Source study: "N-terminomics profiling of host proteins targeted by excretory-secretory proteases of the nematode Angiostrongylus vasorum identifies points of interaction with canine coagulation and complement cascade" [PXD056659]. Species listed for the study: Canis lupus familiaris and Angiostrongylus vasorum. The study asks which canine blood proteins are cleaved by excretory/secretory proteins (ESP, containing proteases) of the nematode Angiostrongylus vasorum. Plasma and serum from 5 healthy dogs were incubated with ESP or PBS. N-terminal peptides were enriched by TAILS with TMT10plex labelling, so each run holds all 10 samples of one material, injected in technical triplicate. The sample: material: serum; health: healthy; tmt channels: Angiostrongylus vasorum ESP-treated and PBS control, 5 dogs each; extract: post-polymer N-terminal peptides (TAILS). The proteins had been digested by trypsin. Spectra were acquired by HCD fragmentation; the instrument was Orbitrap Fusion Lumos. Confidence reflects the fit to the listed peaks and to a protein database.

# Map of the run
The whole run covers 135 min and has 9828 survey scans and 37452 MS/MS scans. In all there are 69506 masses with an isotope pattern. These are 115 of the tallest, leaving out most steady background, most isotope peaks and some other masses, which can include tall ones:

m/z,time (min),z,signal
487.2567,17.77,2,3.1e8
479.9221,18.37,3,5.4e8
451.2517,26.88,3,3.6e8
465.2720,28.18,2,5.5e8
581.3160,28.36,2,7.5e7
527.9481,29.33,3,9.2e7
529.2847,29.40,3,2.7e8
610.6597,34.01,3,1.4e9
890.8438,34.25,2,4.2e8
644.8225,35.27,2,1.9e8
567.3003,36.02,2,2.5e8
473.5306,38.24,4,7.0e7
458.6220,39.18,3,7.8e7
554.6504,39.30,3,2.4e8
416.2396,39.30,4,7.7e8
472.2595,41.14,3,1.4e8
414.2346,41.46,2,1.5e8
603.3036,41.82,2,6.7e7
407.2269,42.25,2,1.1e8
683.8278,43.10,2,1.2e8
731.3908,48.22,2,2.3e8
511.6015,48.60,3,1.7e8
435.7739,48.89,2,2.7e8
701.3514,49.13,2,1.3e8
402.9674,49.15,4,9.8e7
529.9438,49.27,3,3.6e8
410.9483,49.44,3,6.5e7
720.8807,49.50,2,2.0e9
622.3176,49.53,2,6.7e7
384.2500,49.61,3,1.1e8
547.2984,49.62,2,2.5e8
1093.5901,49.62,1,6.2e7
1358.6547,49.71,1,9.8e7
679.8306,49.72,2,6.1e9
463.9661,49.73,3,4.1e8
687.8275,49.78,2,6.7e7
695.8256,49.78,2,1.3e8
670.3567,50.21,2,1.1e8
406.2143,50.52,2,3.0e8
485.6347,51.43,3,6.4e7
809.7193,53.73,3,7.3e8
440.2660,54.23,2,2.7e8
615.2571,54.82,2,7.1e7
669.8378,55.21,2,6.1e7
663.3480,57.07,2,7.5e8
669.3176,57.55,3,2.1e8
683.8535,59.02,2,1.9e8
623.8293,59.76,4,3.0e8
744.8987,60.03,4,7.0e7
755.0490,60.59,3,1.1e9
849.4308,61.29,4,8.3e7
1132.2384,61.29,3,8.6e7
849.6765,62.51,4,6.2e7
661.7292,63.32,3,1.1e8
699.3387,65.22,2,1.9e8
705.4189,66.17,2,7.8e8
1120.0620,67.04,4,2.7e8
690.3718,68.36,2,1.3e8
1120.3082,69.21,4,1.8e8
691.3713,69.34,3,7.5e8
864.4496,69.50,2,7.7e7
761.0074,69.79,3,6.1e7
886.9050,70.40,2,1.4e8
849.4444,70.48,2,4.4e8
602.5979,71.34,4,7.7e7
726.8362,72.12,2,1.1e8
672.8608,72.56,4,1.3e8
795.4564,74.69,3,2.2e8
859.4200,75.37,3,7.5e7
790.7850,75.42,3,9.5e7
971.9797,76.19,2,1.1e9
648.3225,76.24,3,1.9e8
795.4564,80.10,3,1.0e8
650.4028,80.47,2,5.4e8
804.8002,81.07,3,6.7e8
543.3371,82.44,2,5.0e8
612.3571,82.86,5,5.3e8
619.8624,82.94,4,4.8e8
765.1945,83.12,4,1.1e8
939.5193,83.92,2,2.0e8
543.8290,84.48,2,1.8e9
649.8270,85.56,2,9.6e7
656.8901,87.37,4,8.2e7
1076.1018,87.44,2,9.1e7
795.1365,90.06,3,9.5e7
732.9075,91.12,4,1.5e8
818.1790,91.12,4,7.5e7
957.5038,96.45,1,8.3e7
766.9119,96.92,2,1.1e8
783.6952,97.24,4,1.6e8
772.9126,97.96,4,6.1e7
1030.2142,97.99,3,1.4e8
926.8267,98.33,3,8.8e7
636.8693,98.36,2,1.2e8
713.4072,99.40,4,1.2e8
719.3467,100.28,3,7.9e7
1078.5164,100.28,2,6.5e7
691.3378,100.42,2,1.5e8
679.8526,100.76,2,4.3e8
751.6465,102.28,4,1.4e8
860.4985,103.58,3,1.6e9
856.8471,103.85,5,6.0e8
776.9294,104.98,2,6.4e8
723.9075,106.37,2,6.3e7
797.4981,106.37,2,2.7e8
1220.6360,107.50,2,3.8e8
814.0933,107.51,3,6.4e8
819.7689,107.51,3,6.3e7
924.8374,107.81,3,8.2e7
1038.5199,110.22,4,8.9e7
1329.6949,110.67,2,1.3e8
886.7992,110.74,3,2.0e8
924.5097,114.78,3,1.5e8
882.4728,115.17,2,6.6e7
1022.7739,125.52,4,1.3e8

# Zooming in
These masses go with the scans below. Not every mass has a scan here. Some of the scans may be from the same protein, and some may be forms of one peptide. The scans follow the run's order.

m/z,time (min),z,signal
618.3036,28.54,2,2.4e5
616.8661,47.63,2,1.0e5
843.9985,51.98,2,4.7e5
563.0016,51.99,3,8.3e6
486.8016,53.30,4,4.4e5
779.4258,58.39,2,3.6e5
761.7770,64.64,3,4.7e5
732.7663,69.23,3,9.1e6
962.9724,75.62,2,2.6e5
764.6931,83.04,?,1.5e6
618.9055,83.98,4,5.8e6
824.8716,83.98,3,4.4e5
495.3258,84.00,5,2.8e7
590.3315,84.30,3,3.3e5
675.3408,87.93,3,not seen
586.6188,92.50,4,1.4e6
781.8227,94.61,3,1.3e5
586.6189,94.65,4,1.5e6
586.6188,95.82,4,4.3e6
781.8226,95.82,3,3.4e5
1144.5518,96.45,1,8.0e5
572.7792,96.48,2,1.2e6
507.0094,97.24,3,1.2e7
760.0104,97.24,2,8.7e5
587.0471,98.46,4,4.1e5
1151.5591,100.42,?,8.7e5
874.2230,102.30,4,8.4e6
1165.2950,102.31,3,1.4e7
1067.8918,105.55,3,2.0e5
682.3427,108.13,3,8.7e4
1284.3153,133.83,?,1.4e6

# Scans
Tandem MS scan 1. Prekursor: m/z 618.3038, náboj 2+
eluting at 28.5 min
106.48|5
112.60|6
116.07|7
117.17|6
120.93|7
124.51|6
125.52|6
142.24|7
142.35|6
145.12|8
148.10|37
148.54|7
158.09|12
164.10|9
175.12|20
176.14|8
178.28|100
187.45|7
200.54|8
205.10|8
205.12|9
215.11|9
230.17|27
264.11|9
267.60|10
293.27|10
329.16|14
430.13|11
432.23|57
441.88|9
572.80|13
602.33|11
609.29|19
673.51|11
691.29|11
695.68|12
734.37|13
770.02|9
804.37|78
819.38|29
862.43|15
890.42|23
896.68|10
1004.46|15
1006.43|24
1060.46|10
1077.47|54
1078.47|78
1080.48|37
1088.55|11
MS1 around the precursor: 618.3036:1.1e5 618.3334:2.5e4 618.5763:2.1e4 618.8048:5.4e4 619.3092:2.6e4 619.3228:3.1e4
Fragment ions: 175.12 is y1+ +R; 691.29 is y8+; 804.37 is y9+ +L; 432.23 is b2+ +(+229.16)-SD; 602.33 is b4+ +LG; 819.38 is b6+ +C(+57.02)G; 890.42 is b7+ +A; 1004.46 is b9+ +GG; 158.09 is y1-NH3+; 215.11 is y2-NH3+; 329.16 is y4-NH3+; 862.43 is a7+; 609.29 is parent-H2O++; 230.17 is tag ion
Proposed peptide: (+229.16)-SDLGC(+57.02)GAGGGR
ID confidence: firm, 99%
From: Complement C5 (C5, A0A8I3NVC1, Canis lupus)

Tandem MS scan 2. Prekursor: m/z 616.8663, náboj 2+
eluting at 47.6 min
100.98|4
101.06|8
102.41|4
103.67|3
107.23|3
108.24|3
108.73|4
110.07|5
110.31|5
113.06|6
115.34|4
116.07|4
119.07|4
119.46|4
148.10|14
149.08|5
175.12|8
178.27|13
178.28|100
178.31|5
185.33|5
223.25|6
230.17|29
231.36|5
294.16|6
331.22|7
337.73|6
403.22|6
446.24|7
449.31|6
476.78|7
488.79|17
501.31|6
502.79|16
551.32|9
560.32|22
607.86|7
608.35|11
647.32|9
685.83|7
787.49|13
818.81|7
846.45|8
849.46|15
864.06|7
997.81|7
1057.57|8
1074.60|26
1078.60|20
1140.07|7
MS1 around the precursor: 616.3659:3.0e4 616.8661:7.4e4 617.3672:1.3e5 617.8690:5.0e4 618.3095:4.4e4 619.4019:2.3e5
Fragment ions: 787.49 is y5+; 331.22 is b1+ +(+229.16)-T; 446.24 is b2+ +D; 647.32 is b4+ +SN; 502.79 is b5++ +K(+229.16); 551.32 is b6++ +P; 607.86 is parent-H2O++; 608.35 is parent-NH3++; 230.17 is tag ion
Proposed peptide: (+229.16)-TDSNK(+229.16)PL
ID confidence: tentative, 55%
From: Complement C5 (C5, A0A8I3NVC1, Canis lupus), if the peptide is right

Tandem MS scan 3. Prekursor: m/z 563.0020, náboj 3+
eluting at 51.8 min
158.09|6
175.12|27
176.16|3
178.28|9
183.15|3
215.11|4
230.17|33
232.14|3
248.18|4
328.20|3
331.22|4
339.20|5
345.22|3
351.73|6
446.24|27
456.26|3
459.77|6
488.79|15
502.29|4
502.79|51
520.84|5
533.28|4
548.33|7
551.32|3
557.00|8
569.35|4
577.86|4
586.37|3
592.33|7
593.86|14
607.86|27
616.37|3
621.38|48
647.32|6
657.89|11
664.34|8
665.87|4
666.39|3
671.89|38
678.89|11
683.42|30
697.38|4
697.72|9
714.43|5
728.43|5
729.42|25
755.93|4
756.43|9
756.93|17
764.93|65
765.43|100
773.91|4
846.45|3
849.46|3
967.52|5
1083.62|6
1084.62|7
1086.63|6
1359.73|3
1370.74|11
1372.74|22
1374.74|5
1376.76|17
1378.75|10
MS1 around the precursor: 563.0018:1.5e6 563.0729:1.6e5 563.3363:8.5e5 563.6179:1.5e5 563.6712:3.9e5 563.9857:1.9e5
Fragment ions: 175.12 is y1+ +R; 232.14 is y2+ +G; 345.22 is y3+ +L; 586.37 is y5+ +LQ; 683.42 is y6+ +P; 520.84 is y7++ +K(+229.16); 577.86 is y8++ +N; 621.38 is y9++ +S; 678.89 is y10++ +D; 331.22 is b1+ +(+229.16)-T; 446.24 is b2+ +D; 533.28 is b3+ +S; 647.32 is b4+ +N; 502.79 is b5++ +K(+229.16); 551.32 is b6++ +P; 607.86 is b7++ +L; 671.89 is b8++ +Q; 728.43 is b9++ +L; 158.09 is y1-NH3+; 215.11 is y2-NH3+; 328.20 is y3-NH3+; 456.26 is y4-NH3+; 666.39 is y6-NH3+; 1083.62 is b6-H2O+; 557.00 is parent-H2O+++; 339.20 is internal PLQ; 230.17 is tag ion; 1084.62 is b6-H2O+ M+1
Proposed peptide: (+229.16)-TDSNK(+229.16)PLQLGR
ID confidence: firm, 99%
From: Complement C5 (C5, A0A8I3NVC1, Canis lupus)

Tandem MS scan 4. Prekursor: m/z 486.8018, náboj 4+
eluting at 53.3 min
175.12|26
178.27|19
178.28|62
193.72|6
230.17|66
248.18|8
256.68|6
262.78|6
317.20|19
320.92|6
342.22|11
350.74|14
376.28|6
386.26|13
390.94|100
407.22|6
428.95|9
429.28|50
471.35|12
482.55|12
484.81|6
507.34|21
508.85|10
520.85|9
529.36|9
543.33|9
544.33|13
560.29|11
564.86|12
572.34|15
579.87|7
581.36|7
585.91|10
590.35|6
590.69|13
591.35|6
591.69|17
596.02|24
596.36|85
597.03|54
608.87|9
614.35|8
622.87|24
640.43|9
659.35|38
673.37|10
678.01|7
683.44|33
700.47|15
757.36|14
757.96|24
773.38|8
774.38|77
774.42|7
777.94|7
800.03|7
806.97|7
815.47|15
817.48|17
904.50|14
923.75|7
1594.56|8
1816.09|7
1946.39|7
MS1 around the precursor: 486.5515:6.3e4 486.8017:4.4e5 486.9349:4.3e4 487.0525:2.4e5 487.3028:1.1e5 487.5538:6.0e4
Fragment ions: 175.12 is y1+ +R; 700.47 is y4+ +PAK(+229.16); 350.74 is y4++; 529.36 is y5++ +K(+229.16); 585.91 is y6++ +L; 390.94 is y6+++; 429.28 is y7+++ +D; 757.96 is y9++ +ND; 543.33 is y10+++ +L; 317.20 is b1+ +(+229.16)-S; 544.33 is b3+ +LN; 659.35 is b4+ +D; 774.38 is b5+ +D; 622.87 is b7++ +LK(+229.16); 590.69 is b10+++ +PAK(+229.16); 683.44 is y4-NH3+; 342.22 is y4-NH3++; 520.85 is y5-NH3++; 757.36 is b5-NH3+; 614.35 is b7-NH3++; 482.55 is parent-NH3++++; 471.35 is internal LK(+229.16); 230.17 is tag ion
Proposed peptide: (+229.16)-SLNDDLK(+229.16)PAK(+229.16)R
ID confidence: firm, 99%
From: Complement C5 (C5, A0A8I3NVC1, Canis lupus)

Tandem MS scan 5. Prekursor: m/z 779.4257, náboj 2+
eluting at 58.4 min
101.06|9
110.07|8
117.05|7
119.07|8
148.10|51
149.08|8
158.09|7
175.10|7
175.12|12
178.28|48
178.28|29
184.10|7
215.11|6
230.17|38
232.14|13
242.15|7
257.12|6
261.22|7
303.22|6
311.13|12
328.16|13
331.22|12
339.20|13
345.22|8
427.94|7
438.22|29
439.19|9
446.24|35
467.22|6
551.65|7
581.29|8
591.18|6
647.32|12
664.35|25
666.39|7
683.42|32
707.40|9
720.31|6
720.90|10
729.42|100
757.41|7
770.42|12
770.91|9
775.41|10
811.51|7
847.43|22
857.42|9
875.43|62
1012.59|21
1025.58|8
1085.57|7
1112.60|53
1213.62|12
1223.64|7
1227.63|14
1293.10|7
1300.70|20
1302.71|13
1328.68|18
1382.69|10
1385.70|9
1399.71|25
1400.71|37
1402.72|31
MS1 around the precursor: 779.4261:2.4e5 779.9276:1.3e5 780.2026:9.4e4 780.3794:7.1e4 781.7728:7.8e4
Against scan 3, the neutral mass is about 129.15 Da lighter. Recurring here: scan 3's b1+, b2+, b4+, y1+, y2+, y3+ and y6+. Moved by the same mass, divided by the ion's charge: that scan's b5++ to 438.22.
Fragment ions: 175.12 is y1+ +R; 232.14 is y2+ +G; 345.22 is y3+ +L; 683.42 is y6+ +PLQ; 1025.58 is y8+ +NK(+100.02); 1112.60 is y9+ +S; 1227.63 is y10+ +D; 331.22 is b1+ +(+229.16)-T; 446.24 is b2+ +D; 647.32 is b4+ +SN; 875.43 is b5+ +K(+100.02); 438.22 is b5++; 1085.57 is b7+ +PL; 1213.62 is b8+ +Q; 158.09 is y1-NH3+; 215.11 is y2-NH3+; 666.39 is y6-NH3+; 857.42 is b5-H2O+; 303.22 is a1+; 847.43 is a5+; 770.42 is parent-H2O++; 770.91 is parent-NH3++; 339.20 is internal PLQ; 230.17 is tag ion
Proposed peptide: (+229.16)-TDSNK(+100.02)PLQLGR
ID confidence: good, 90%
From: Complement C5 (C5, A0A8I3NVC1, Canis lupus)

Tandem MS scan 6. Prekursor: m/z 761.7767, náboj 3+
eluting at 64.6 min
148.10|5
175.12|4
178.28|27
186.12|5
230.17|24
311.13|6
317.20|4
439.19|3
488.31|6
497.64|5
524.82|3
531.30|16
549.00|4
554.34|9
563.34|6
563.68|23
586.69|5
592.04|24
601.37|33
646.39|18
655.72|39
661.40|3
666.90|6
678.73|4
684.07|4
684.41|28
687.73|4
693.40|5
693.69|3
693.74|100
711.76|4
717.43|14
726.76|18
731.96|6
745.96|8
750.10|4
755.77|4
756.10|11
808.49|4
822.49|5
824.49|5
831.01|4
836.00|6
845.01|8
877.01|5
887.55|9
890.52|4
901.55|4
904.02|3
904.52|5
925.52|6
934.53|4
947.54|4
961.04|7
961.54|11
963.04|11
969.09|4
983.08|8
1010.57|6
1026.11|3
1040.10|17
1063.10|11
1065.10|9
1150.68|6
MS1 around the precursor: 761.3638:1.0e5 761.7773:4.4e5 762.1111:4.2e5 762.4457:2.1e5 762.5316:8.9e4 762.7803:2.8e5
Fragment ions: 877.01 is y12++; 934.53 is y13++ +D; 317.20 is b1+ +(+229.16)-S; 531.30 is b3+ +VD; 745.96 is b8++; 845.01 is b10++ +PT; 901.55 is b11++ +L; 983.08 is b12++ +Y; 1040.10 is b13++ +N; 925.52 is y13-H2O++; 836.00 is b10-H2O++; 755.77 is parent-H2O+++; 756.10 is parent-NH3+++; 230.17 is tag ion
Proposed peptide: (+229.16)-SVDK(+229.16)STGK(+229.16)PTLYNVS
ID confidence: firm, 99%
From: Ig-like domain-containing protein (A0A8P0TLC0, Canis lupus)

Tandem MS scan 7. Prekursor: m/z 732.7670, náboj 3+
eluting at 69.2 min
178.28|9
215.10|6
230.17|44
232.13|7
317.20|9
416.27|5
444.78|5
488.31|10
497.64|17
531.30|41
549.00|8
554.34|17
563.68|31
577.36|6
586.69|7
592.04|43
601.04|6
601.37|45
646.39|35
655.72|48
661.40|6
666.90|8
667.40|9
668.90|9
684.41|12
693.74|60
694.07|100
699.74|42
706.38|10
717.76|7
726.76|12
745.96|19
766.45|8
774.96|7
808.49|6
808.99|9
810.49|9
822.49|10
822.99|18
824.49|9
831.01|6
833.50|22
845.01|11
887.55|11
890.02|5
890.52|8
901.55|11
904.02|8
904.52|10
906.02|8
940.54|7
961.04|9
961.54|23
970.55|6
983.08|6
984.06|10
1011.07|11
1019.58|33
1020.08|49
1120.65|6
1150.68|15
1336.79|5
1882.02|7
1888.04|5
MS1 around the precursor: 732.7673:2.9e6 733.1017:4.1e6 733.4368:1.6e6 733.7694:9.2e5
Relative to scan 6, this peptide measures about 87.03 Da lighter. Shared peaks include that scan's b1+, b3+, b8++, b10++, b11++ and b12++. Moved by the same mass, divided by the ion's charge: scan 6's y12++ to 833.50 (y11++ here).
Fragment ions: 232.13 is y2+ +NV; 706.38 is y6+; 1120.65 is y8+ +GK(+229.16); 833.50 is y11++ +K(+229.16)ST; 940.54 is y13++ +VD; 317.20 is b1+ +(+229.16)-S; 416.27 is b2+ +V; 531.30 is b3+ +D; 444.78 is b4++ +K(+229.16); 745.96 is b8++; 845.01 is b10++ +PT; 901.55 is b11++ +L; 983.08 is b12++ +Y; 215.10 is y2-NH3+; 824.49 is y11-H2O++; 726.76 is parent-H2O+++; 230.17 is tag ion
Proposed peptide: (+229.16)-SVDK(+229.16)STGK(+229.16)PTLYNV
ID confidence: firm, 99%
From: Ig-like domain-containing protein (A0A8P0TLC0, Canis lupus)

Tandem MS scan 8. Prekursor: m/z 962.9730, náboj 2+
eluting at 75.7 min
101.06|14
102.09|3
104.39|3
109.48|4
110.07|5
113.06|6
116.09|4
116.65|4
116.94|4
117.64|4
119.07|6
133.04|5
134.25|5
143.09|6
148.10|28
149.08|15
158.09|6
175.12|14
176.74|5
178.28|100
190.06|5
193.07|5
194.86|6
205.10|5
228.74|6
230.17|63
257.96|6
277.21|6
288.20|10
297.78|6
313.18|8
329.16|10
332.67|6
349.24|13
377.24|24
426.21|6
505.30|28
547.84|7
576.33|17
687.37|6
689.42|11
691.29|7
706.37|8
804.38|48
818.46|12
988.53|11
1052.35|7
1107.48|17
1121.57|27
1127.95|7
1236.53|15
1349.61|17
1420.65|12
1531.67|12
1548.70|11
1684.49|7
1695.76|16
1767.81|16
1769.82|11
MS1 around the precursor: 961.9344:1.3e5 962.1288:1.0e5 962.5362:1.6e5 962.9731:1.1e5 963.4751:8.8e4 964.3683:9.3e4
Compared with scan 1, this peptide measures about 689.34 Da heavier. The peaks in common include that scan's y1+, y8+ and y9+. Moved by the same mass: that scan's b2+ to 1121.57 (b8+ here).
Fragment ions: 175.12 is y1+ +R; 691.29 is y8+; 804.38 is y9+ +L; 1107.48 is y12+ +TSD; 1236.53 is y13+ +E; 1349.61 is y14+ +L; 1420.65 is y15+ +A; 1548.70 is y16+ +Q; 377.24 is b1+ +(+229.16)-F; 505.30 is b2+ +Q; 576.33 is b3+ +A; 689.42 is b4+ +L; 818.46 is b5+ +E; 1121.57 is b8+ +TSD; 158.09 is y1-NH3+; 329.16 is y4-NH3+; 1531.67 is y16-NH3+; 988.53 is b7-H2O+; 349.24 is a1+; 313.18 is internal QAL; 133.04 is C(cam) immonium; 230.17 is tag ion
Proposed peptide: (+229.16)-FQALETSDLGC(+57.02)GAGGGR
ID confidence: firm, 99%
From: Complement C5 (C5, A0A8I3NVC1, Canis lupus)

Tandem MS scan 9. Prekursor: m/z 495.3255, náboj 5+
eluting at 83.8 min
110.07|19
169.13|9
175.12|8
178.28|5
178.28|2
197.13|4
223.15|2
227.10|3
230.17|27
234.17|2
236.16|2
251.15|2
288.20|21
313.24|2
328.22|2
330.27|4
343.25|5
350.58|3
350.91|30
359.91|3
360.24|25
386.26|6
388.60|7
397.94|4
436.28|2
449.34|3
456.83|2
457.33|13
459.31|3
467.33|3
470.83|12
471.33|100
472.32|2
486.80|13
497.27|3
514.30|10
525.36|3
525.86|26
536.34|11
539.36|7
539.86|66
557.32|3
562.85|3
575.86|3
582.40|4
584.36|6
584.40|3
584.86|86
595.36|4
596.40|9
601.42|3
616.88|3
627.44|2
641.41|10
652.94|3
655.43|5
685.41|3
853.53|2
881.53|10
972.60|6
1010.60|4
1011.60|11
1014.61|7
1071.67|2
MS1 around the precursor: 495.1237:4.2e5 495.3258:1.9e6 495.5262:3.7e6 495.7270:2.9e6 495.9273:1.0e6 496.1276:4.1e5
Fragment ions: 175.12 is y1+ +R; 288.20 is y2+ +I; 514.30 is y4+ +PE; 436.28 is y5++ +K(+229.16); 972.60 is y6+ +T; 486.80 is y6++; 1071.67 is y7+ +V; 536.34 is y7++; 584.86 is y8++ +P; 641.41 is y9++ +L; 343.25 is b1+ +(+229.16)-L; 584.40 is b3+ +QI; 471.33 is b4++ +K(+229.16); 539.86 is b5++ +H; 360.24 is b5+++; 596.40 is b6++ +L; 397.94 is b6+++; 652.94 is b7++ +L; 497.27 is y4-NH3+; 575.86 is y8-H2O++; 169.13 is internal PV-CO; 197.13 is internal PV; 223.15 is internal HL-CO; 227.10 is internal PE; 251.15 is internal HL; 459.31 is internal TK(+229.16); 584.36 is internal K(+229.16)PE; 655.43 is internal PVTK(+229.16); 685.41 is internal TK(+229.16)PE; 881.53 is internal PVTK(+229.16)PE; 110.07 is H immonium; 230.17 is tag ion
Proposed peptide: (+229.16)-LQIK(+229.16)HLLPVTK(+229.16)PEIR
ID confidence: firm, 99%
From: Complement C5 (C5, A0A8I3NVC1, Canis lupus)

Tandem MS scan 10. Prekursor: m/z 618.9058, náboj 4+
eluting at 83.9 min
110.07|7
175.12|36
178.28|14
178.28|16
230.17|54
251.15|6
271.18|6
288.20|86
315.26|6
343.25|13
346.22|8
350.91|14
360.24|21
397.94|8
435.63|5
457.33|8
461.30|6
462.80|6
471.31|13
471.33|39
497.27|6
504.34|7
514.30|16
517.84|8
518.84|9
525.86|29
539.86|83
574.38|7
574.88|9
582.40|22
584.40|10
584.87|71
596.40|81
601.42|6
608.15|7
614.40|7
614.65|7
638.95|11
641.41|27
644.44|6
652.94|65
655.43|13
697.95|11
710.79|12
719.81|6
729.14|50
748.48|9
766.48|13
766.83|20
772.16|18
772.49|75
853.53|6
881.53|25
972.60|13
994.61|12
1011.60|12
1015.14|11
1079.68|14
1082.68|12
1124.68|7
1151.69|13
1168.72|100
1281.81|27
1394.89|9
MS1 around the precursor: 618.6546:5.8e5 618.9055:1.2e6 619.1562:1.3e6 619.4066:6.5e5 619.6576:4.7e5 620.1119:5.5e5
Same neutral mass as scan 9, in a different charge state and at about the same time. Shared peaks include scan 9's b6+++, b7++, y1+, y2+, y4+, y6+, y8++ and y9++.
Fragment ions: 175.12 is y1+ +R; 288.20 is y2+ +I; 514.30 is y4+ +PE; 972.60 is y6+ +TK(+229.16); 1168.72 is y8+ +PV; 584.87 is y8++; 1281.81 is y9+ +L; 641.41 is y9++; 1394.89 is y10+ +L; 697.95 is y10++; 766.48 is y11++ +H; 710.79 is y14+++ +QIK(+229.16); 343.25 is b1+ +(+229.16)-L; 471.31 is b2+ +Q; 584.40 is b3+ +I; 471.33 is b4++ +K(+229.16); 539.86 is b5++ +H; 360.24 is b5+++; 596.40 is b6++ +L; 397.94 is b6+++; 652.94 is b7++ +L; 435.63 is b7+++; 729.14 is b13+++; 766.83 is b14+++ +I; 271.18 is y2-NH3+; 497.27 is y4-NH3+; 1151.69 is y8-NH3+; 315.26 is a1+; 614.40 is parent-H2O++++; 614.65 is parent-NH3++++; 251.15 is internal HL; 655.43 is internal PVTK(+229.16); 881.53 is internal PVTK(+229.16)PE; 110.07 is H immonium; 230.17 is tag ion
Proposed peptide: (+229.16)-LQIK(+229.16)HLLPVTK(+229.16)PEIR
ID confidence: firm, 99%
From: Complement C5 (C5, A0A8I3NVC1, Canis lupus)

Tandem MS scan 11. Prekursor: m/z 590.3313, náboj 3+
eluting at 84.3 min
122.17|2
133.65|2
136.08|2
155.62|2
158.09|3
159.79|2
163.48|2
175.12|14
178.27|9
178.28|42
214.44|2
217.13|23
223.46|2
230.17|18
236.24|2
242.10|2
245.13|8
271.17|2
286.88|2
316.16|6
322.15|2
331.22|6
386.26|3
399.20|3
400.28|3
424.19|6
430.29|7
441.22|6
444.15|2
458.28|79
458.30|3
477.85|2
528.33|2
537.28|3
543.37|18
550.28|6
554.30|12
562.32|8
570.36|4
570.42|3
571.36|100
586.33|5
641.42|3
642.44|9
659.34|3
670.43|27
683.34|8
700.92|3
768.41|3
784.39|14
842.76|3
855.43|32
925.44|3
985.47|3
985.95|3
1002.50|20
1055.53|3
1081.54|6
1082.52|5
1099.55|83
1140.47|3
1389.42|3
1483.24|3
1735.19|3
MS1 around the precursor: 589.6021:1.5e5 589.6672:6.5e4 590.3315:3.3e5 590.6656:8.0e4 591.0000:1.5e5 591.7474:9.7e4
Fragment ions: 175.12 is y1+ +R; 441.22 is y3+ +HE; 554.30 is y4+ +L; 683.34 is y5+ +E; 784.39 is y6+ +T; 855.43 is y7+ +A; 1002.50 is y8+ +F; 1099.55 is y9+ +P; 550.28 is y9++; 458.28 is b1+ +(+229.16)-K(+100.02); 571.36 is b2+ +L; 670.43 is b3+ +V; 158.09 is y1-NH3+; 424.19 is y3-NH3+; 537.28 is y4-NH3+; 985.47 is y8-NH3+; 1081.54 is y9-H2O+; 1082.52 is y9-NH3+; 430.29 is a1+; 543.37 is a2+; 642.44 is a3+; 217.13 is internal PF-CO; 245.13 is internal PF; 316.16 is internal PFA; 659.34 is internal PFATEL; 230.17 is tag ion
Proposed peptide: (+229.16)-K(+100.02)LVPFATELHER
ID confidence: good, 90%
From: Apolipoprotein A-IV (APOA4, A0A8P0SHW2, Canis lupus)

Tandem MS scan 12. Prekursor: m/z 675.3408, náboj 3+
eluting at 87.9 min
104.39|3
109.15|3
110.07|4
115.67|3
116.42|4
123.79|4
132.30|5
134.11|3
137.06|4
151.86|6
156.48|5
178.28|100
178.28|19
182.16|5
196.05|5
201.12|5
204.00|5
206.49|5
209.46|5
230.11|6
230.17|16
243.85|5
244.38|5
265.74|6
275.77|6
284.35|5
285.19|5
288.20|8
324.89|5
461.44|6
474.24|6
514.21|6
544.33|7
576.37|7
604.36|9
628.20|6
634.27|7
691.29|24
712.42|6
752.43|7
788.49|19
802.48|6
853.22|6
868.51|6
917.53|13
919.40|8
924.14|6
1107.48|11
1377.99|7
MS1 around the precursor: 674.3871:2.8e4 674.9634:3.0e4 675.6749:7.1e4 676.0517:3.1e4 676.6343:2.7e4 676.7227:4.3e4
Compared with scan 8, the neutral mass is about 99.07 Da heavier. Recurring here: that scan's y8+ and y12+. Shifted by that mass: scan 8's b2+ to 604.36 (b3+ here), b4+ to 788.49 (b5+ here), b5+ to 917.53 (b6+ here).
Fragment ions: 474.24 is y6+; 634.27 is y7+ +C(+57.02); 691.29 is y8+ +G; 919.40 is y10+ +DL; 1107.48 is y12+ +TS; 604.36 is b3+ +(+229.16)-VFQ; 788.49 is b5+ +AL; 917.53 is b6+ +E; 576.37 is a3+; 230.17 is tag ion
Proposed peptide: (+229.16)-VFQALETSDLGC(+57.02)GAGGGR
ID confidence: good, 90%
From: Complement C5 (C5, A0A8I3NVC1, Canis lupus)

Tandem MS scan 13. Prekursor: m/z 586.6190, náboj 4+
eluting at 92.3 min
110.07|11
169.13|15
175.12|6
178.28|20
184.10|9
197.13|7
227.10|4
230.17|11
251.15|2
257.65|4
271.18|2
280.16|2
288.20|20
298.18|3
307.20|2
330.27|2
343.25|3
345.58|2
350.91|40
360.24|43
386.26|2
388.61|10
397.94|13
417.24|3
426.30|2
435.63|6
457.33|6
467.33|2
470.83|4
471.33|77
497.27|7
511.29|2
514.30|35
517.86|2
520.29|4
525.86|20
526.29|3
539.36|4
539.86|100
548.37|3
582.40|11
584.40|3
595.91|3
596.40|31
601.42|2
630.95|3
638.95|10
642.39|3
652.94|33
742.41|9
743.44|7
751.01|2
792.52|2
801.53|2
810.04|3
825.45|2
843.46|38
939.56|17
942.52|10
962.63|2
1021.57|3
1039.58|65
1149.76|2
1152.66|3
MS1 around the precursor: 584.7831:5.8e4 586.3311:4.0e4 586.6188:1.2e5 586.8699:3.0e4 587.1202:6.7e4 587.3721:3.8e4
Against scan 9, the neutral mass is about 129.14 Da lighter. The peaks in common include that scan's b5++, b5+++, b6++, b6+++, b7++, y1+, y2+ and y4+. Moved by the same mass, divided by the ion's charge: that scan's y6+ to 843.46, y7+ to 942.52, y8++ to 520.29.
Fragment ions: 175.12 is y1+ +R; 288.20 is y2+ +I; 417.24 is y3+ +E; 514.30 is y4+ +P; 257.65 is y4++; 742.41 is y5+ +K(+100.02); 843.46 is y6+ +T; 942.52 is y7+ +V; 1039.58 is y8+ +P; 520.29 is y8++; 1152.66 is y9+ +L; 343.25 is b1+ +(+229.16)-L; 584.40 is b3+ +QI; 471.33 is b4++ +K(+229.16); 539.86 is b5++ +H; 360.24 is b5+++; 596.40 is b6++ +L; 397.94 is b6+++; 652.94 is b7++ +L; 435.63 is b7+++; 751.01 is b9++ +PV; 801.53 is b10++ +T; 271.18 is y2-NH3+; 497.27 is y4-NH3+; 825.45 is y6-H2O+; 1021.57 is y8-H2O+; 511.29 is y8-H2O++; 792.52 is b10-H2O++; 169.13 is internal PV-CO; 197.13 is internal PV; 227.10 is internal PE; 251.15 is internal HL; 280.16 is internal PVT-H2O; 298.18 is internal PVT; 526.29 is internal PVTK(+100.02); 110.07 is H immonium; 230.17 is tag ion
Proposed peptide: (+229.16)-LQIK(+229.16)HLLPVTK(+100.02)PEIR
ID confidence: good, 90%
From: Complement C5 (C5, A0A8I3NVC1, Canis lupus)

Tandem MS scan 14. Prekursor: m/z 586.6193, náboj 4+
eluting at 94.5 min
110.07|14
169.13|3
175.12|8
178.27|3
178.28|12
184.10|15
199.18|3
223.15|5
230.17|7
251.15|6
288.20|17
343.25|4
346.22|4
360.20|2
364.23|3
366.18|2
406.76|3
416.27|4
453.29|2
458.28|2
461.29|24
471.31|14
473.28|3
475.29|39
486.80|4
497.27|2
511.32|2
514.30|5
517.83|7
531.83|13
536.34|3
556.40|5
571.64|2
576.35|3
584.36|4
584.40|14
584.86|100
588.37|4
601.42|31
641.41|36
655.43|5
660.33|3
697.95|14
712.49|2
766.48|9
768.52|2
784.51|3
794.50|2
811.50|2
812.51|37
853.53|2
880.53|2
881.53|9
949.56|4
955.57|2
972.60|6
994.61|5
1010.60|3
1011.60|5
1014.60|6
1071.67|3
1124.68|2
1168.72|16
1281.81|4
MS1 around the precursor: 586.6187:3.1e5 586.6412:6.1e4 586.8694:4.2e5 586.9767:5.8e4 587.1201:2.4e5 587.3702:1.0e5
The same precursor as scan 13, but 2 min later. A modification may sit on another residue here, which would move the fragments between the two sites. Shared peaks include scan 13's b1+, b3+, y1+, y2+ and y4+.
Fragment ions: 175.12 is y1+ +R; 288.20 is y2+ +I; 514.30 is y4+ +PE; 972.60 is y6+ +TK(+229.16); 486.80 is y6++; 1071.67 is y7+ +V; 536.34 is y7++; 1168.72 is y8+ +P; 584.86 is y8++; 1281.81 is y9+ +L; 641.41 is y9++; 697.95 is y10++ +L; 766.48 is y11++ +H; 511.32 is y11+++; 880.53 is y12++ +K(+100.02); 343.25 is b1+ +(+229.16)-L; 471.31 is b2+ +Q; 584.40 is b3+ +I; 812.51 is b4+ +K(+100.02); 406.76 is b4++; 949.56 is b5+ +H; 475.29 is b5++; 531.83 is b6++ +L; 588.37 is b7++ +L; 497.27 is y4-NH3+; 955.57 is y6-NH3+; 576.35 is y8-NH3++; 794.50 is b4-H2O+; 556.40 is a3+; 784.51 is a4+; 223.15 is internal HL-CO; 251.15 is internal HL; 364.23 is internal HLL; 366.18 is internal K(+100.02)H; 461.29 is internal HLLP; 584.36 is internal K(+229.16)PE; 655.43 is internal PVTK(+229.16); 881.53 is internal PVTK(+229.16)PE; 110.07 is H immonium; 230.17 is tag ion
Proposed peptide: (+229.16)-LQIK(+100.02)HLLPVTK(+229.16)PEIR
ID confidence: good, 90%
From: Complement C5 (C5, A0A8I3NVC1, Canis lupus)

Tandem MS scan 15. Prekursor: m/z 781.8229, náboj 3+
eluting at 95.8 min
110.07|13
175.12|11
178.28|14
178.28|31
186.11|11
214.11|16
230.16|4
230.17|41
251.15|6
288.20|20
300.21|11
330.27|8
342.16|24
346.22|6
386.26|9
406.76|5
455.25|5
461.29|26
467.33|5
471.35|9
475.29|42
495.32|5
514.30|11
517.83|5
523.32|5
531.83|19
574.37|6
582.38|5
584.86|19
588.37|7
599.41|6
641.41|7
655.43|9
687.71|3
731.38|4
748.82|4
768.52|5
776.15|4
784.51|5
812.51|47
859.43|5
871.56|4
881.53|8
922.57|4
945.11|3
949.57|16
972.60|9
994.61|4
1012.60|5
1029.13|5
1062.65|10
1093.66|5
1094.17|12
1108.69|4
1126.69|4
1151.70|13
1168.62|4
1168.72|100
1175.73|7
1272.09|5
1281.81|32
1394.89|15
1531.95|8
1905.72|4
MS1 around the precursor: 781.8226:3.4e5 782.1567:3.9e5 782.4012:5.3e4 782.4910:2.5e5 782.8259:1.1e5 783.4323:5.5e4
The same neutral mass as scan 13, at another charge, but 4 min later. A modification may sit on another residue here, which would move the fragments between the two sites. The peaks in common include that scan's y1+, y2+ and y4+.
Fragment ions: 175.12 is y1+ +R; 288.20 is y2+ +I; 514.30 is y4+ +PE; 972.60 is y6+ +TK(+229.16); 1168.72 is y8+ +PV; 584.86 is y8++; 1281.81 is y9+ +L; 641.41 is y9++; 1394.89 is y10+ +L; 1531.95 is y11+ +H; 812.51 is b4+; 406.76 is b4++; 949.57 is b5+ +H; 475.29 is b5++; 1062.65 is b6+ +L; 531.83 is b6++; 1175.73 is b7+ +L; 588.37 is b7++; 1151.70 is y8-NH3+; 523.32 is b6-NH3++; 784.51 is a4+; 776.15 is parent-NH3+++; 251.15 is internal HL; 461.29 is internal HLLP; 655.43 is internal PVTK(+229.16); 881.53 is internal PVTK(+229.16)PE; 110.07 is H immonium; 230.17 is tag ion
Proposed peptide: (+229.16)-LQIK(+100.02)HLLPVTK(+229.16)PEIR
ID confidence: good, 90%
From: Complement C5 (C5, A0A8I3NVC1, Canis lupus)

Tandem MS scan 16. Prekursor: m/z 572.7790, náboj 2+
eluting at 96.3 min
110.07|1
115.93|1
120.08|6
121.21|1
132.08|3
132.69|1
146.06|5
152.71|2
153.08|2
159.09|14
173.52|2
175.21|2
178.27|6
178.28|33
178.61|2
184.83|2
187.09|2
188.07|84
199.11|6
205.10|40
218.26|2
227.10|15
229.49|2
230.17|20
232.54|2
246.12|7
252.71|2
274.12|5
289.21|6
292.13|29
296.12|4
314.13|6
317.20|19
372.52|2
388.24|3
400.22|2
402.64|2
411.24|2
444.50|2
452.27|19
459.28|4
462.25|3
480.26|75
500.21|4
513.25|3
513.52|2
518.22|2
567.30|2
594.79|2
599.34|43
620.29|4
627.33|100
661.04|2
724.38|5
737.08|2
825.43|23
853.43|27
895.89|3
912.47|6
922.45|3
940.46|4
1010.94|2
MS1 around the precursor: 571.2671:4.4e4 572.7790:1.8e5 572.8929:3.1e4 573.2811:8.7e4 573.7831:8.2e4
Fragment ions: 205.10 is y1+ +W; 292.13 is y2+ +S; 518.22 is y4+ +PE; 317.20 is b1+ +(+229.16)-S; 480.26 is b2+ +Y; 627.33 is b3+ +F; 724.38 is b4+ +P; 853.43 is b5+ +E; 940.46 is b6+ +S; 187.09 is y1-H2O+; 274.12 is y2-H2O+; 500.21 is y4-H2O+; 462.25 is b2-H2O+; 922.45 is b6-H2O+; 289.21 is a1+; 452.27 is a2+; 599.34 is a3+; 825.43 is a5+; 912.47 is a6+; 199.11 is internal PE-CO; 227.10 is internal PE; 296.12 is internal PES-H2O; 314.13 is internal PES; 120.08 is F immonium; 159.09 is W immonium; 230.17 is tag ion
Proposed peptide: (+229.16)-SYFPESW
ID confidence: firm, 99%
From: Complement C5 (C5, A0A8I3NVC1, Canis lupus)

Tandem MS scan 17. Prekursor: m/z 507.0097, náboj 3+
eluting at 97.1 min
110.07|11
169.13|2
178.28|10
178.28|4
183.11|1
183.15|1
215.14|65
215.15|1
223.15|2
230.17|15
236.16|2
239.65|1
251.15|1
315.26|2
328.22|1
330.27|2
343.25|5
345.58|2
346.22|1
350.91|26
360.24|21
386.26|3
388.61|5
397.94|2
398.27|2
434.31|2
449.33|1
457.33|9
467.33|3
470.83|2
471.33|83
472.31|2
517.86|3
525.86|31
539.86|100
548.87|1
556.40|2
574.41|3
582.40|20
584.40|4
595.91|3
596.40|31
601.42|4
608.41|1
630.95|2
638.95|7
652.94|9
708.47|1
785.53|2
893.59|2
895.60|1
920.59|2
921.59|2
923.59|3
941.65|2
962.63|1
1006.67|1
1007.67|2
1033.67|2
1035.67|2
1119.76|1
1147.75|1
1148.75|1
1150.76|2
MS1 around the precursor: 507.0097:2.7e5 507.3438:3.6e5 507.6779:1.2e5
Compared with scan 9, the neutral mass is about 953.58 Da lighter. Recurring here: that scan's b1+, b3+, b4++, b5++, b6++ and b7++.
Fragment ions: 215.14 is y2+ +PV; 328.22 is y3+ +L; 343.25 is b1+ +(+229.16)-L; 584.40 is b3+ +QI; 941.65 is b4+ +K(+229.16); 471.33 is b4++; 539.86 is b5++ +H; 596.40 is b6++ +L; 652.94 is b7++ +L; 315.26 is a1+; 556.40 is a3+; 223.15 is internal HL-CO; 251.15 is internal HL; 608.41 is internal IK(+229.16)H; 110.07 is H immonium; 230.17 is tag ion
Proposed peptide: (+229.16)-LQIK(+229.16)HLLPV
ID confidence: firm, 99%
From: Complement C5 (C5, A0A8I3NVC1, Canis lupus)

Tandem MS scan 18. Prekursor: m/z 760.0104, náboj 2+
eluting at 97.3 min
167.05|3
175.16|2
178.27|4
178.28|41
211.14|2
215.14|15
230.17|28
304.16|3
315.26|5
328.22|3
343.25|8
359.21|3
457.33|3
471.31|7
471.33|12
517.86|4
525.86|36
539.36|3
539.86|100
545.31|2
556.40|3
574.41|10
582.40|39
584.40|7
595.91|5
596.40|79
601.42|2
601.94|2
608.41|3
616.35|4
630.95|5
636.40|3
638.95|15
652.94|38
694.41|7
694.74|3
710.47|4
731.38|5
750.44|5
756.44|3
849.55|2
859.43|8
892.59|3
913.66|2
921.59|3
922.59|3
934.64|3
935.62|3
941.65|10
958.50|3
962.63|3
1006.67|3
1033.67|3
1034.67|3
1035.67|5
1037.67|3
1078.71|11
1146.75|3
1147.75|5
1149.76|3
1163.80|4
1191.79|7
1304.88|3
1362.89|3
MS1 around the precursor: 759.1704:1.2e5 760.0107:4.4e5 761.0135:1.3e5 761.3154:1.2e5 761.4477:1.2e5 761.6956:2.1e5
The same neutral mass as scan 17, at another charge and at about the same time. Shared peaks include that scan's b3+, b4+, b4++, b5++, b6++, b7++, y2+ and y3+.
Fragment ions: 215.14 is y2+ +PV; 328.22 is y3+ +L; 935.62 is y6+ +K(+229.16)HL; 343.25 is b1+ +(+229.16)-L; 471.31 is b2+ +Q; 584.40 is b3+ +I; 941.65 is b4+ +K(+229.16); 471.33 is b4++; 1078.71 is b5+ +H; 539.86 is b5++; 1191.79 is b6+ +L; 596.40 is b6++; 1304.88 is b7+ +L; 652.94 is b7++; 315.26 is a1+; 556.40 is a3+; 913.66 is a4+; 1163.80 is a6+; 211.14 is internal LP; 608.41 is internal IK(+229.16)H; 230.17 is tag ion
Proposed peptide: (+229.16)-LQIK(+229.16)HLLPV
ID confidence: firm, 99%
From: Complement C5 (C5, A0A8I3NVC1, Canis lupus)

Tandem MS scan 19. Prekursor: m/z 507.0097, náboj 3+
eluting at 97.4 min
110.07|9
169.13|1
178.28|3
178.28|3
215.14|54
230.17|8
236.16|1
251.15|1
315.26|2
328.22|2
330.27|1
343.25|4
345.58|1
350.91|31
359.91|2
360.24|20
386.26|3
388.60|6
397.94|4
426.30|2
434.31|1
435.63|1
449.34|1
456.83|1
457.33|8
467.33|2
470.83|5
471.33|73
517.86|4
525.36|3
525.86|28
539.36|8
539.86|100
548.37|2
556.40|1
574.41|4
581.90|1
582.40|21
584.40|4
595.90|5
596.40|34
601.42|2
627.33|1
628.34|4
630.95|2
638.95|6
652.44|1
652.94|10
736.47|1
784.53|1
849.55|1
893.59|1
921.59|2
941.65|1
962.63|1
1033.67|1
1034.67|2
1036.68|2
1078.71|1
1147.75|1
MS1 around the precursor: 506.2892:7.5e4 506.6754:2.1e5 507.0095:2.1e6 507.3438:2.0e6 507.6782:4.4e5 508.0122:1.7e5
The same precursor as scan 17 and at about the same time. Recurring here: scan 17's b3+, b4+, b4++, b5++, b6++, b7++, y2+ and y3+.
Fragment ions: 215.14 is y2+ +PV; 328.22 is y3+ +L; 343.25 is b1+ +(+229.16)-L; 584.40 is b3+ +QI; 941.65 is b4+ +K(+229.16); 471.33 is b4++; 1078.71 is b5+ +H; 539.86 is b5++; 596.40 is b6++ +L; 652.94 is b7++ +L; 315.26 is a1+; 556.40 is a3+; 251.15 is internal HL; 736.47 is internal QIK(+229.16)H; 110.07 is H immonium; 230.17 is tag ion
Proposed peptide: (+229.16)-LQIK(+229.16)HLLPV
ID confidence: firm, 99%
From: Complement C5 (C5, A0A8I3NVC1, Canis lupus)

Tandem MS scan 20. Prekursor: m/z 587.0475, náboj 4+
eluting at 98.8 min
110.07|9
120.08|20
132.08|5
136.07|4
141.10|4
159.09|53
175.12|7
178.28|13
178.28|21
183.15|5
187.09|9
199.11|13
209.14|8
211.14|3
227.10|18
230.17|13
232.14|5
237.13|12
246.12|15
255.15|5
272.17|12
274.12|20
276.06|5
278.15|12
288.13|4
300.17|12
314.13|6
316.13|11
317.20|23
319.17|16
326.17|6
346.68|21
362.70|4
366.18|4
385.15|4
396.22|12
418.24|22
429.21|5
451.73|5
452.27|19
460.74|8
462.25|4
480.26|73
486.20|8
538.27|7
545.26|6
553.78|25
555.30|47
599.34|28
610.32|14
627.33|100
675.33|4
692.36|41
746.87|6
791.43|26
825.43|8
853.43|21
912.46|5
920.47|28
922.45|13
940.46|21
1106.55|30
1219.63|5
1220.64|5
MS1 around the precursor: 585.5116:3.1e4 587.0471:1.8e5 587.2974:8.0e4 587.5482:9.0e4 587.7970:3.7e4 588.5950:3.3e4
Against scan 16, the neutral mass is about 1200.62 Da heavier. Recurring here: that scan's b1+, b2+, b3+, b5+ and b6+.
Fragment ions: 175.12 is y1+ +R; 232.14 is y2+ +G; 319.17 is y3+ +S; 418.24 is y4+ +V; 555.30 is y5+ +H; 278.15 is y5++; 692.36 is y6+ +H; 346.68 is y6++; 791.43 is y7+ +V; 396.22 is y7++; 920.47 is y8+ +E; 460.74 is y8++; 1106.55 is y9+ +W; 553.78 is y9++; 1219.63 is y10+ +L; 610.32 is y10++; 746.87 is y12++ +SW; 317.20 is b1+ +(+229.16)-S; 480.26 is b2+ +Y; 627.33 is b3+ +F; 853.43 is b5+ +PE; 940.46 is b6+ +S; 538.27 is y5-NH3+; 675.33 is y6-NH3+; 451.73 is y8-H2O++; 545.26 is y9-NH3++; 462.25 is b2-H2O+; 922.45 is b6-H2O+; 452.27 is a2+; 599.34 is a3+; 825.43 is a5+; 912.46 is a6+; 199.11 is internal PE-CO; 209.14 is internal VH-CO; 227.10 is internal PE; 237.13 is internal VH; 246.12 is internal SW-CO; 272.17 is internal WL-CO; 274.12 is internal SW; 288.13 is internal WE-CO; 300.17 is internal WL; 314.13 is internal PES; 316.13 is internal WE; 366.18 is internal EVH; 429.21 is internal LWE; 110.07 is H immonium; 120.08 is F immonium; 136.07 is Y immonium; 159.09 is W immonium; 230.17 is tag ion; 1220.64 is y10+ M+1
Proposed peptide: (+229.16)-SYFPESWLWEVHHVSGR
ID confidence: firm, 99%
From: Complement C5 (C5, A0A8I3NVC1, Canis lupus)

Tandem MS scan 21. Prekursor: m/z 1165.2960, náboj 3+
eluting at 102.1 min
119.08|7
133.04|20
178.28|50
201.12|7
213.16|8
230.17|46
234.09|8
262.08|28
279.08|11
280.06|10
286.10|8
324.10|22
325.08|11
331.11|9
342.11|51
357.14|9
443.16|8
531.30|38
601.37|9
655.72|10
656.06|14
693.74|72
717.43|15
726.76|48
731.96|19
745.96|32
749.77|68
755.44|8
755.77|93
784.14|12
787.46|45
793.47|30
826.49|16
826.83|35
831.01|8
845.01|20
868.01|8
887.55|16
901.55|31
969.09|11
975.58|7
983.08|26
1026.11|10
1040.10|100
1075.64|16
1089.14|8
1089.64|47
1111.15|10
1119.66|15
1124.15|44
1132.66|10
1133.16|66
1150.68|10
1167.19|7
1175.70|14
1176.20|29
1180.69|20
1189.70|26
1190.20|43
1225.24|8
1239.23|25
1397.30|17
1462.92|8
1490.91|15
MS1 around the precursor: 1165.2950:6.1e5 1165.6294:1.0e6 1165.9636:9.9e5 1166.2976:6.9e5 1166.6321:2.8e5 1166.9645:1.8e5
Relative to scan 6, the neutral mass is about 1210.56 Da heavier. Recurring here: that scan's b3+, b8++, b10++, b11++, b12++ and b13++.
Fragment ions: 342.11 is y2+ +C(+57.02)Y; 443.16 is y3+ +T; 531.30 is b3+ +(+229.16)-SVD; 975.58 is b5+ +K(+229.16)S; 1490.91 is b8+ +TGK(+229.16); 745.96 is b8++; 845.01 is b10++ +PT; 901.55 is b11++ +L; 983.08 is b12++ +Y; 1040.10 is b13++ +N; 1089.64 is b14++ +V; 1133.16 is b15++ +S; 1189.70 is b16++ +L; 1239.23 is b17++ +V; 324.10 is y2-H2O+; 1124.15 is b15-H2O++; 1180.69 is b16-H2O++; 1462.92 is a8+; 133.04 is C(cam) immonium; 230.17 is tag ion; 1190.20 is b16++ M+1
Proposed peptide: (+229.16)-SVDK(+229.16)STGK(+229.16)PTLYNVSLVLSDTASTC(+57.02)Y
ID confidence: firm, 99%
From: Ig-like domain-containing protein (A0A8P0TLC0, Canis lupus)

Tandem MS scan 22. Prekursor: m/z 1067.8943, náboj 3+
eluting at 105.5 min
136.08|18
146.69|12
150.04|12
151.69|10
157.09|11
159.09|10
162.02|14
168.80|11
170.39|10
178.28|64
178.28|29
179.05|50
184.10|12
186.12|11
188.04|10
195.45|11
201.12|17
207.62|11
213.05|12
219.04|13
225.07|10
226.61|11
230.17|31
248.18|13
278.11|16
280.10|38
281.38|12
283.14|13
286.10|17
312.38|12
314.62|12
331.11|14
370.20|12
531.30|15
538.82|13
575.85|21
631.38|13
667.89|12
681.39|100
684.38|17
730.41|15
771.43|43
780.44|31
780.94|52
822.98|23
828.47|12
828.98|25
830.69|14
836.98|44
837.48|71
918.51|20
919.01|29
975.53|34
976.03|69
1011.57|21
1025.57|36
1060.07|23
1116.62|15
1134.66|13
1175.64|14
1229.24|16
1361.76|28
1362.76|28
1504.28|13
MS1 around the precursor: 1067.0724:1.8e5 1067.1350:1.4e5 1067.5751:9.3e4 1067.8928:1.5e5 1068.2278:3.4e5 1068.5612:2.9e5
Fragment ions: 179.05 is y1+ +C(+57.02); 280.10 is y2+ +T; 531.30 is b3+ +(+229.16)-SVD; 538.82 is b6++ +K(+229.16)ST; 1361.76 is b8+ +GK(+100.02); 681.39 is b8++; 780.44 is b10++ +PT; 836.98 is b11++ +L; 918.51 is b12++ +Y; 975.53 is b13++ +N; 1116.62 is b7-NH3+; 771.43 is b10-H2O++; 828.47 is b11-NH3++; 1060.07 is b15-NH3++; 136.08 is Y immonium; 230.17 is tag ion; 780.94 is b10++ M+1; 837.48 is b11++ M+1; 919.01 is b12++ M+1; 976.03 is b13++ M+1; 1362.76 is b8+ M+1
Proposed peptide: (+229.16)-SVDK(+229.16)STGK(+100.02)PTLYNVSLVLSDTASTC(+57.02)
ID confidence: tentative, 40%
From: Ig-like domain-containing protein (A0A8P0TLC0, Canis lupus), if the peptide is right

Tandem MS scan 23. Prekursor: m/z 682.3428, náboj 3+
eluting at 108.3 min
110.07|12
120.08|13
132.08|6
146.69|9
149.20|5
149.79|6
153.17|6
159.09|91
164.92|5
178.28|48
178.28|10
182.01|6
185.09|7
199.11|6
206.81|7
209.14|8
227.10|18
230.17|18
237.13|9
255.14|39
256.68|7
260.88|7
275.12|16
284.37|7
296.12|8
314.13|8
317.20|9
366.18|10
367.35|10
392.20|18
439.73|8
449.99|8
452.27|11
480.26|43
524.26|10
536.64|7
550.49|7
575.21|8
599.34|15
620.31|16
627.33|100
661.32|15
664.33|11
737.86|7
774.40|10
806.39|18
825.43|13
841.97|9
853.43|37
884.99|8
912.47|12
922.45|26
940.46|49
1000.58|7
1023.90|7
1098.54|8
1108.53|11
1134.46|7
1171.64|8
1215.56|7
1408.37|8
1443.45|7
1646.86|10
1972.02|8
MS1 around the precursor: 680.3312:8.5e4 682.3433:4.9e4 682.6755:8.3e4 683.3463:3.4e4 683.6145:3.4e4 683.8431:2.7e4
Against scan 20, the neutral mass is about 300.15 Da lighter. The peaks in common include that scan's b1+, b2+, b3+, b5+ and b6+. Shifted by that mass: scan 20's y5+ to 255.14 (y2+ here), y6+ to 392.20 (y3+ here), y8+ to 620.31 (y5+ here), y9+ to 806.39 (y6+ here).
Fragment ions: 255.14 is y2+ +HV; 392.20 is y3+ +H; 620.31 is y5+ +EV; 806.39 is y6+ +W; 661.32 is y10++; 317.20 is b1+ +(+229.16)-S; 480.26 is b2+ +Y; 627.33 is b3+ +F; 853.43 is b5+ +PE; 940.46 is b6+ +S; 237.13 is y2-H2O+; 922.45 is b6-H2O+; 1108.53 is b7-H2O+; 452.27 is a2+; 599.34 is a3+; 825.43 is a5+; 912.47 is a6+; 199.11 is internal PE-CO; 227.10 is internal PE; 275.12 is internal HH; 296.12 is internal PES-H2O; 314.13 is internal PES; 366.18 is internal EVH; 110.07 is H immonium; 120.08 is F immonium; 159.09 is W immonium; 230.17 is tag ion
Proposed peptide: (+229.16)-SYFPESWLWEVHHV
ID confidence: firm, 99%
From: Complement C5 (C5, A0A8I3NVC1, Canis lupus)

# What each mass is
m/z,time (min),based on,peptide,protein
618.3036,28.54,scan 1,(+229.16)-SDLGC(+57.02)GAGGGR,Complement C5 (A0A8I3NVC1)
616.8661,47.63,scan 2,(+229.16)-TDSNK(+229.16)PL (uncertain),"Complement C5 (A0A8I3NVC1), if the peptide is right"
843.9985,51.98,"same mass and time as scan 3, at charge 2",(+229.16)-TDSNK(+229.16)PLQLGR,Complement C5 (A0A8I3NVC1)
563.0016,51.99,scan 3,(+229.16)-TDSNK(+229.16)PLQLGR,Complement C5 (A0A8I3NVC1)
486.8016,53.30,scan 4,(+229.16)-SLNDDLK(+229.16)PAK(+229.16)R,Complement C5 (A0A8I3NVC1)
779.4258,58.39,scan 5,(+229.16)-TDSNK(+100.02)PLQLGR,Complement C5 (A0A8I3NVC1)
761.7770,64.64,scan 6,(+229.16)-SVDK(+229.16)STGK(+229.16)PTLYNVS,Ig-like domain-containing protein (A0A8P0TLC0)
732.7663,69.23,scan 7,(+229.16)-SVDK(+229.16)STGK(+229.16)PTLYNV,Ig-like domain-containing protein (A0A8P0TLC0)
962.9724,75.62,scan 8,(+229.16)-FQALETSDLGC(+57.02)GAGGGR,Complement C5 (A0A8I3NVC1)
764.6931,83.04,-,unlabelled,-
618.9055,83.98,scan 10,(+229.16)-LQIK(+229.16)HLLPVTK(+229.16)PEIR,Complement C5 (A0A8I3NVC1)
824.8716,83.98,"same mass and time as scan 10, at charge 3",(+229.16)-LQIK(+229.16)HLLPVTK(+229.16)PEIR,Complement C5 (A0A8I3NVC1)
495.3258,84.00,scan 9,(+229.16)-LQIK(+229.16)HLLPVTK(+229.16)PEIR,Complement C5 (A0A8I3NVC1)
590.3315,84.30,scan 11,(+229.16)-K(+100.02)LVPFATELHER,APOA4
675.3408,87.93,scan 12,(+229.16)-VFQALETSDLGC(+57.02)GAGGGR,Complement C5 (A0A8I3NVC1)
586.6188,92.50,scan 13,(+229.16)-LQIK(+229.16)HLLPVTK(+100.02)PEIR,Complement C5 (A0A8I3NVC1)
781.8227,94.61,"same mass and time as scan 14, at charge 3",(+229.16)-LQIK(+100.02)HLLPVTK(+229.16)PEIR,Complement C5 (A0A8I3NVC1)
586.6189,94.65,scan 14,(+229.16)-LQIK(+100.02)HLLPVTK(+229.16)PEIR,Complement C5 (A0A8I3NVC1)
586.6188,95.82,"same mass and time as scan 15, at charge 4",(+229.16)-LQIK(+100.02)HLLPVTK(+229.16)PEIR,Complement C5 (A0A8I3NVC1)
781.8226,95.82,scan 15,(+229.16)-LQIK(+100.02)HLLPVTK(+229.16)PEIR,Complement C5 (A0A8I3NVC1)
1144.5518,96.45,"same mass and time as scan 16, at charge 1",(+229.16)-SYFPESW,Complement C5 (A0A8I3NVC1)
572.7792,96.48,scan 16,(+229.16)-SYFPESW,Complement C5 (A0A8I3NVC1)
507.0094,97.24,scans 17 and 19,(+229.16)-LQIK(+229.16)HLLPV,Complement C5 (A0A8I3NVC1)
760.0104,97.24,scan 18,(+229.16)-LQIK(+229.16)HLLPV,Complement C5 (A0A8I3NVC1)
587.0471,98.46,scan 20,(+229.16)-SYFPESWLWEVHHVSGR,Complement C5 (A0A8I3NVC1)
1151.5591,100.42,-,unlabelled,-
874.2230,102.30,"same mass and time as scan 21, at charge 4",(+229.16)-SVDK(+229.16)STGK(+229.16)PTLYNVSLVLSDTASTC(+57.02)Y,Ig-like domain-containing protein (A0A8P0TLC0)
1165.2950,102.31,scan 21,(+229.16)-SVDK(+229.16)STGK(+229.16)PTLYNVSLVLSDTASTC(+57.02)Y,Ig-like domain-containing protein (A0A8P0TLC0)
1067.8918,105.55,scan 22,(+229.16)-SVDK(+229.16)STGK(+100.02)PTLYNVSLVLSDTASTC(+57.02) (only a guess),"Ig-like domain-containing protein (A0A8P0TLC0), if the peptide is right"
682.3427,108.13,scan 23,(+229.16)-SYFPESWLWEVHHV,Complement C5 (A0A8I3NVC1)
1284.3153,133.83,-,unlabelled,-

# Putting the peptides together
- Scans 1, 3, 4, 5, 8, 9, 10, 12, 13, 14, 15, 16, 17, 18, 19, 20 and 23: 10 peptides of Complement C5 (C5, A0A8I3NVC1, Canis lupus). These scans cover residues 147-157, 623-640 and 740-782 of its 1680 residues. Scan 2 may belong here too.
- Scans 6, 7 and 21: 3 peptides of Ig-like domain-containing protein (A0A8P0TLC0, Canis lupus). These scans cover residues 101-126 of its 126 residues. Scan 22 may belong here too.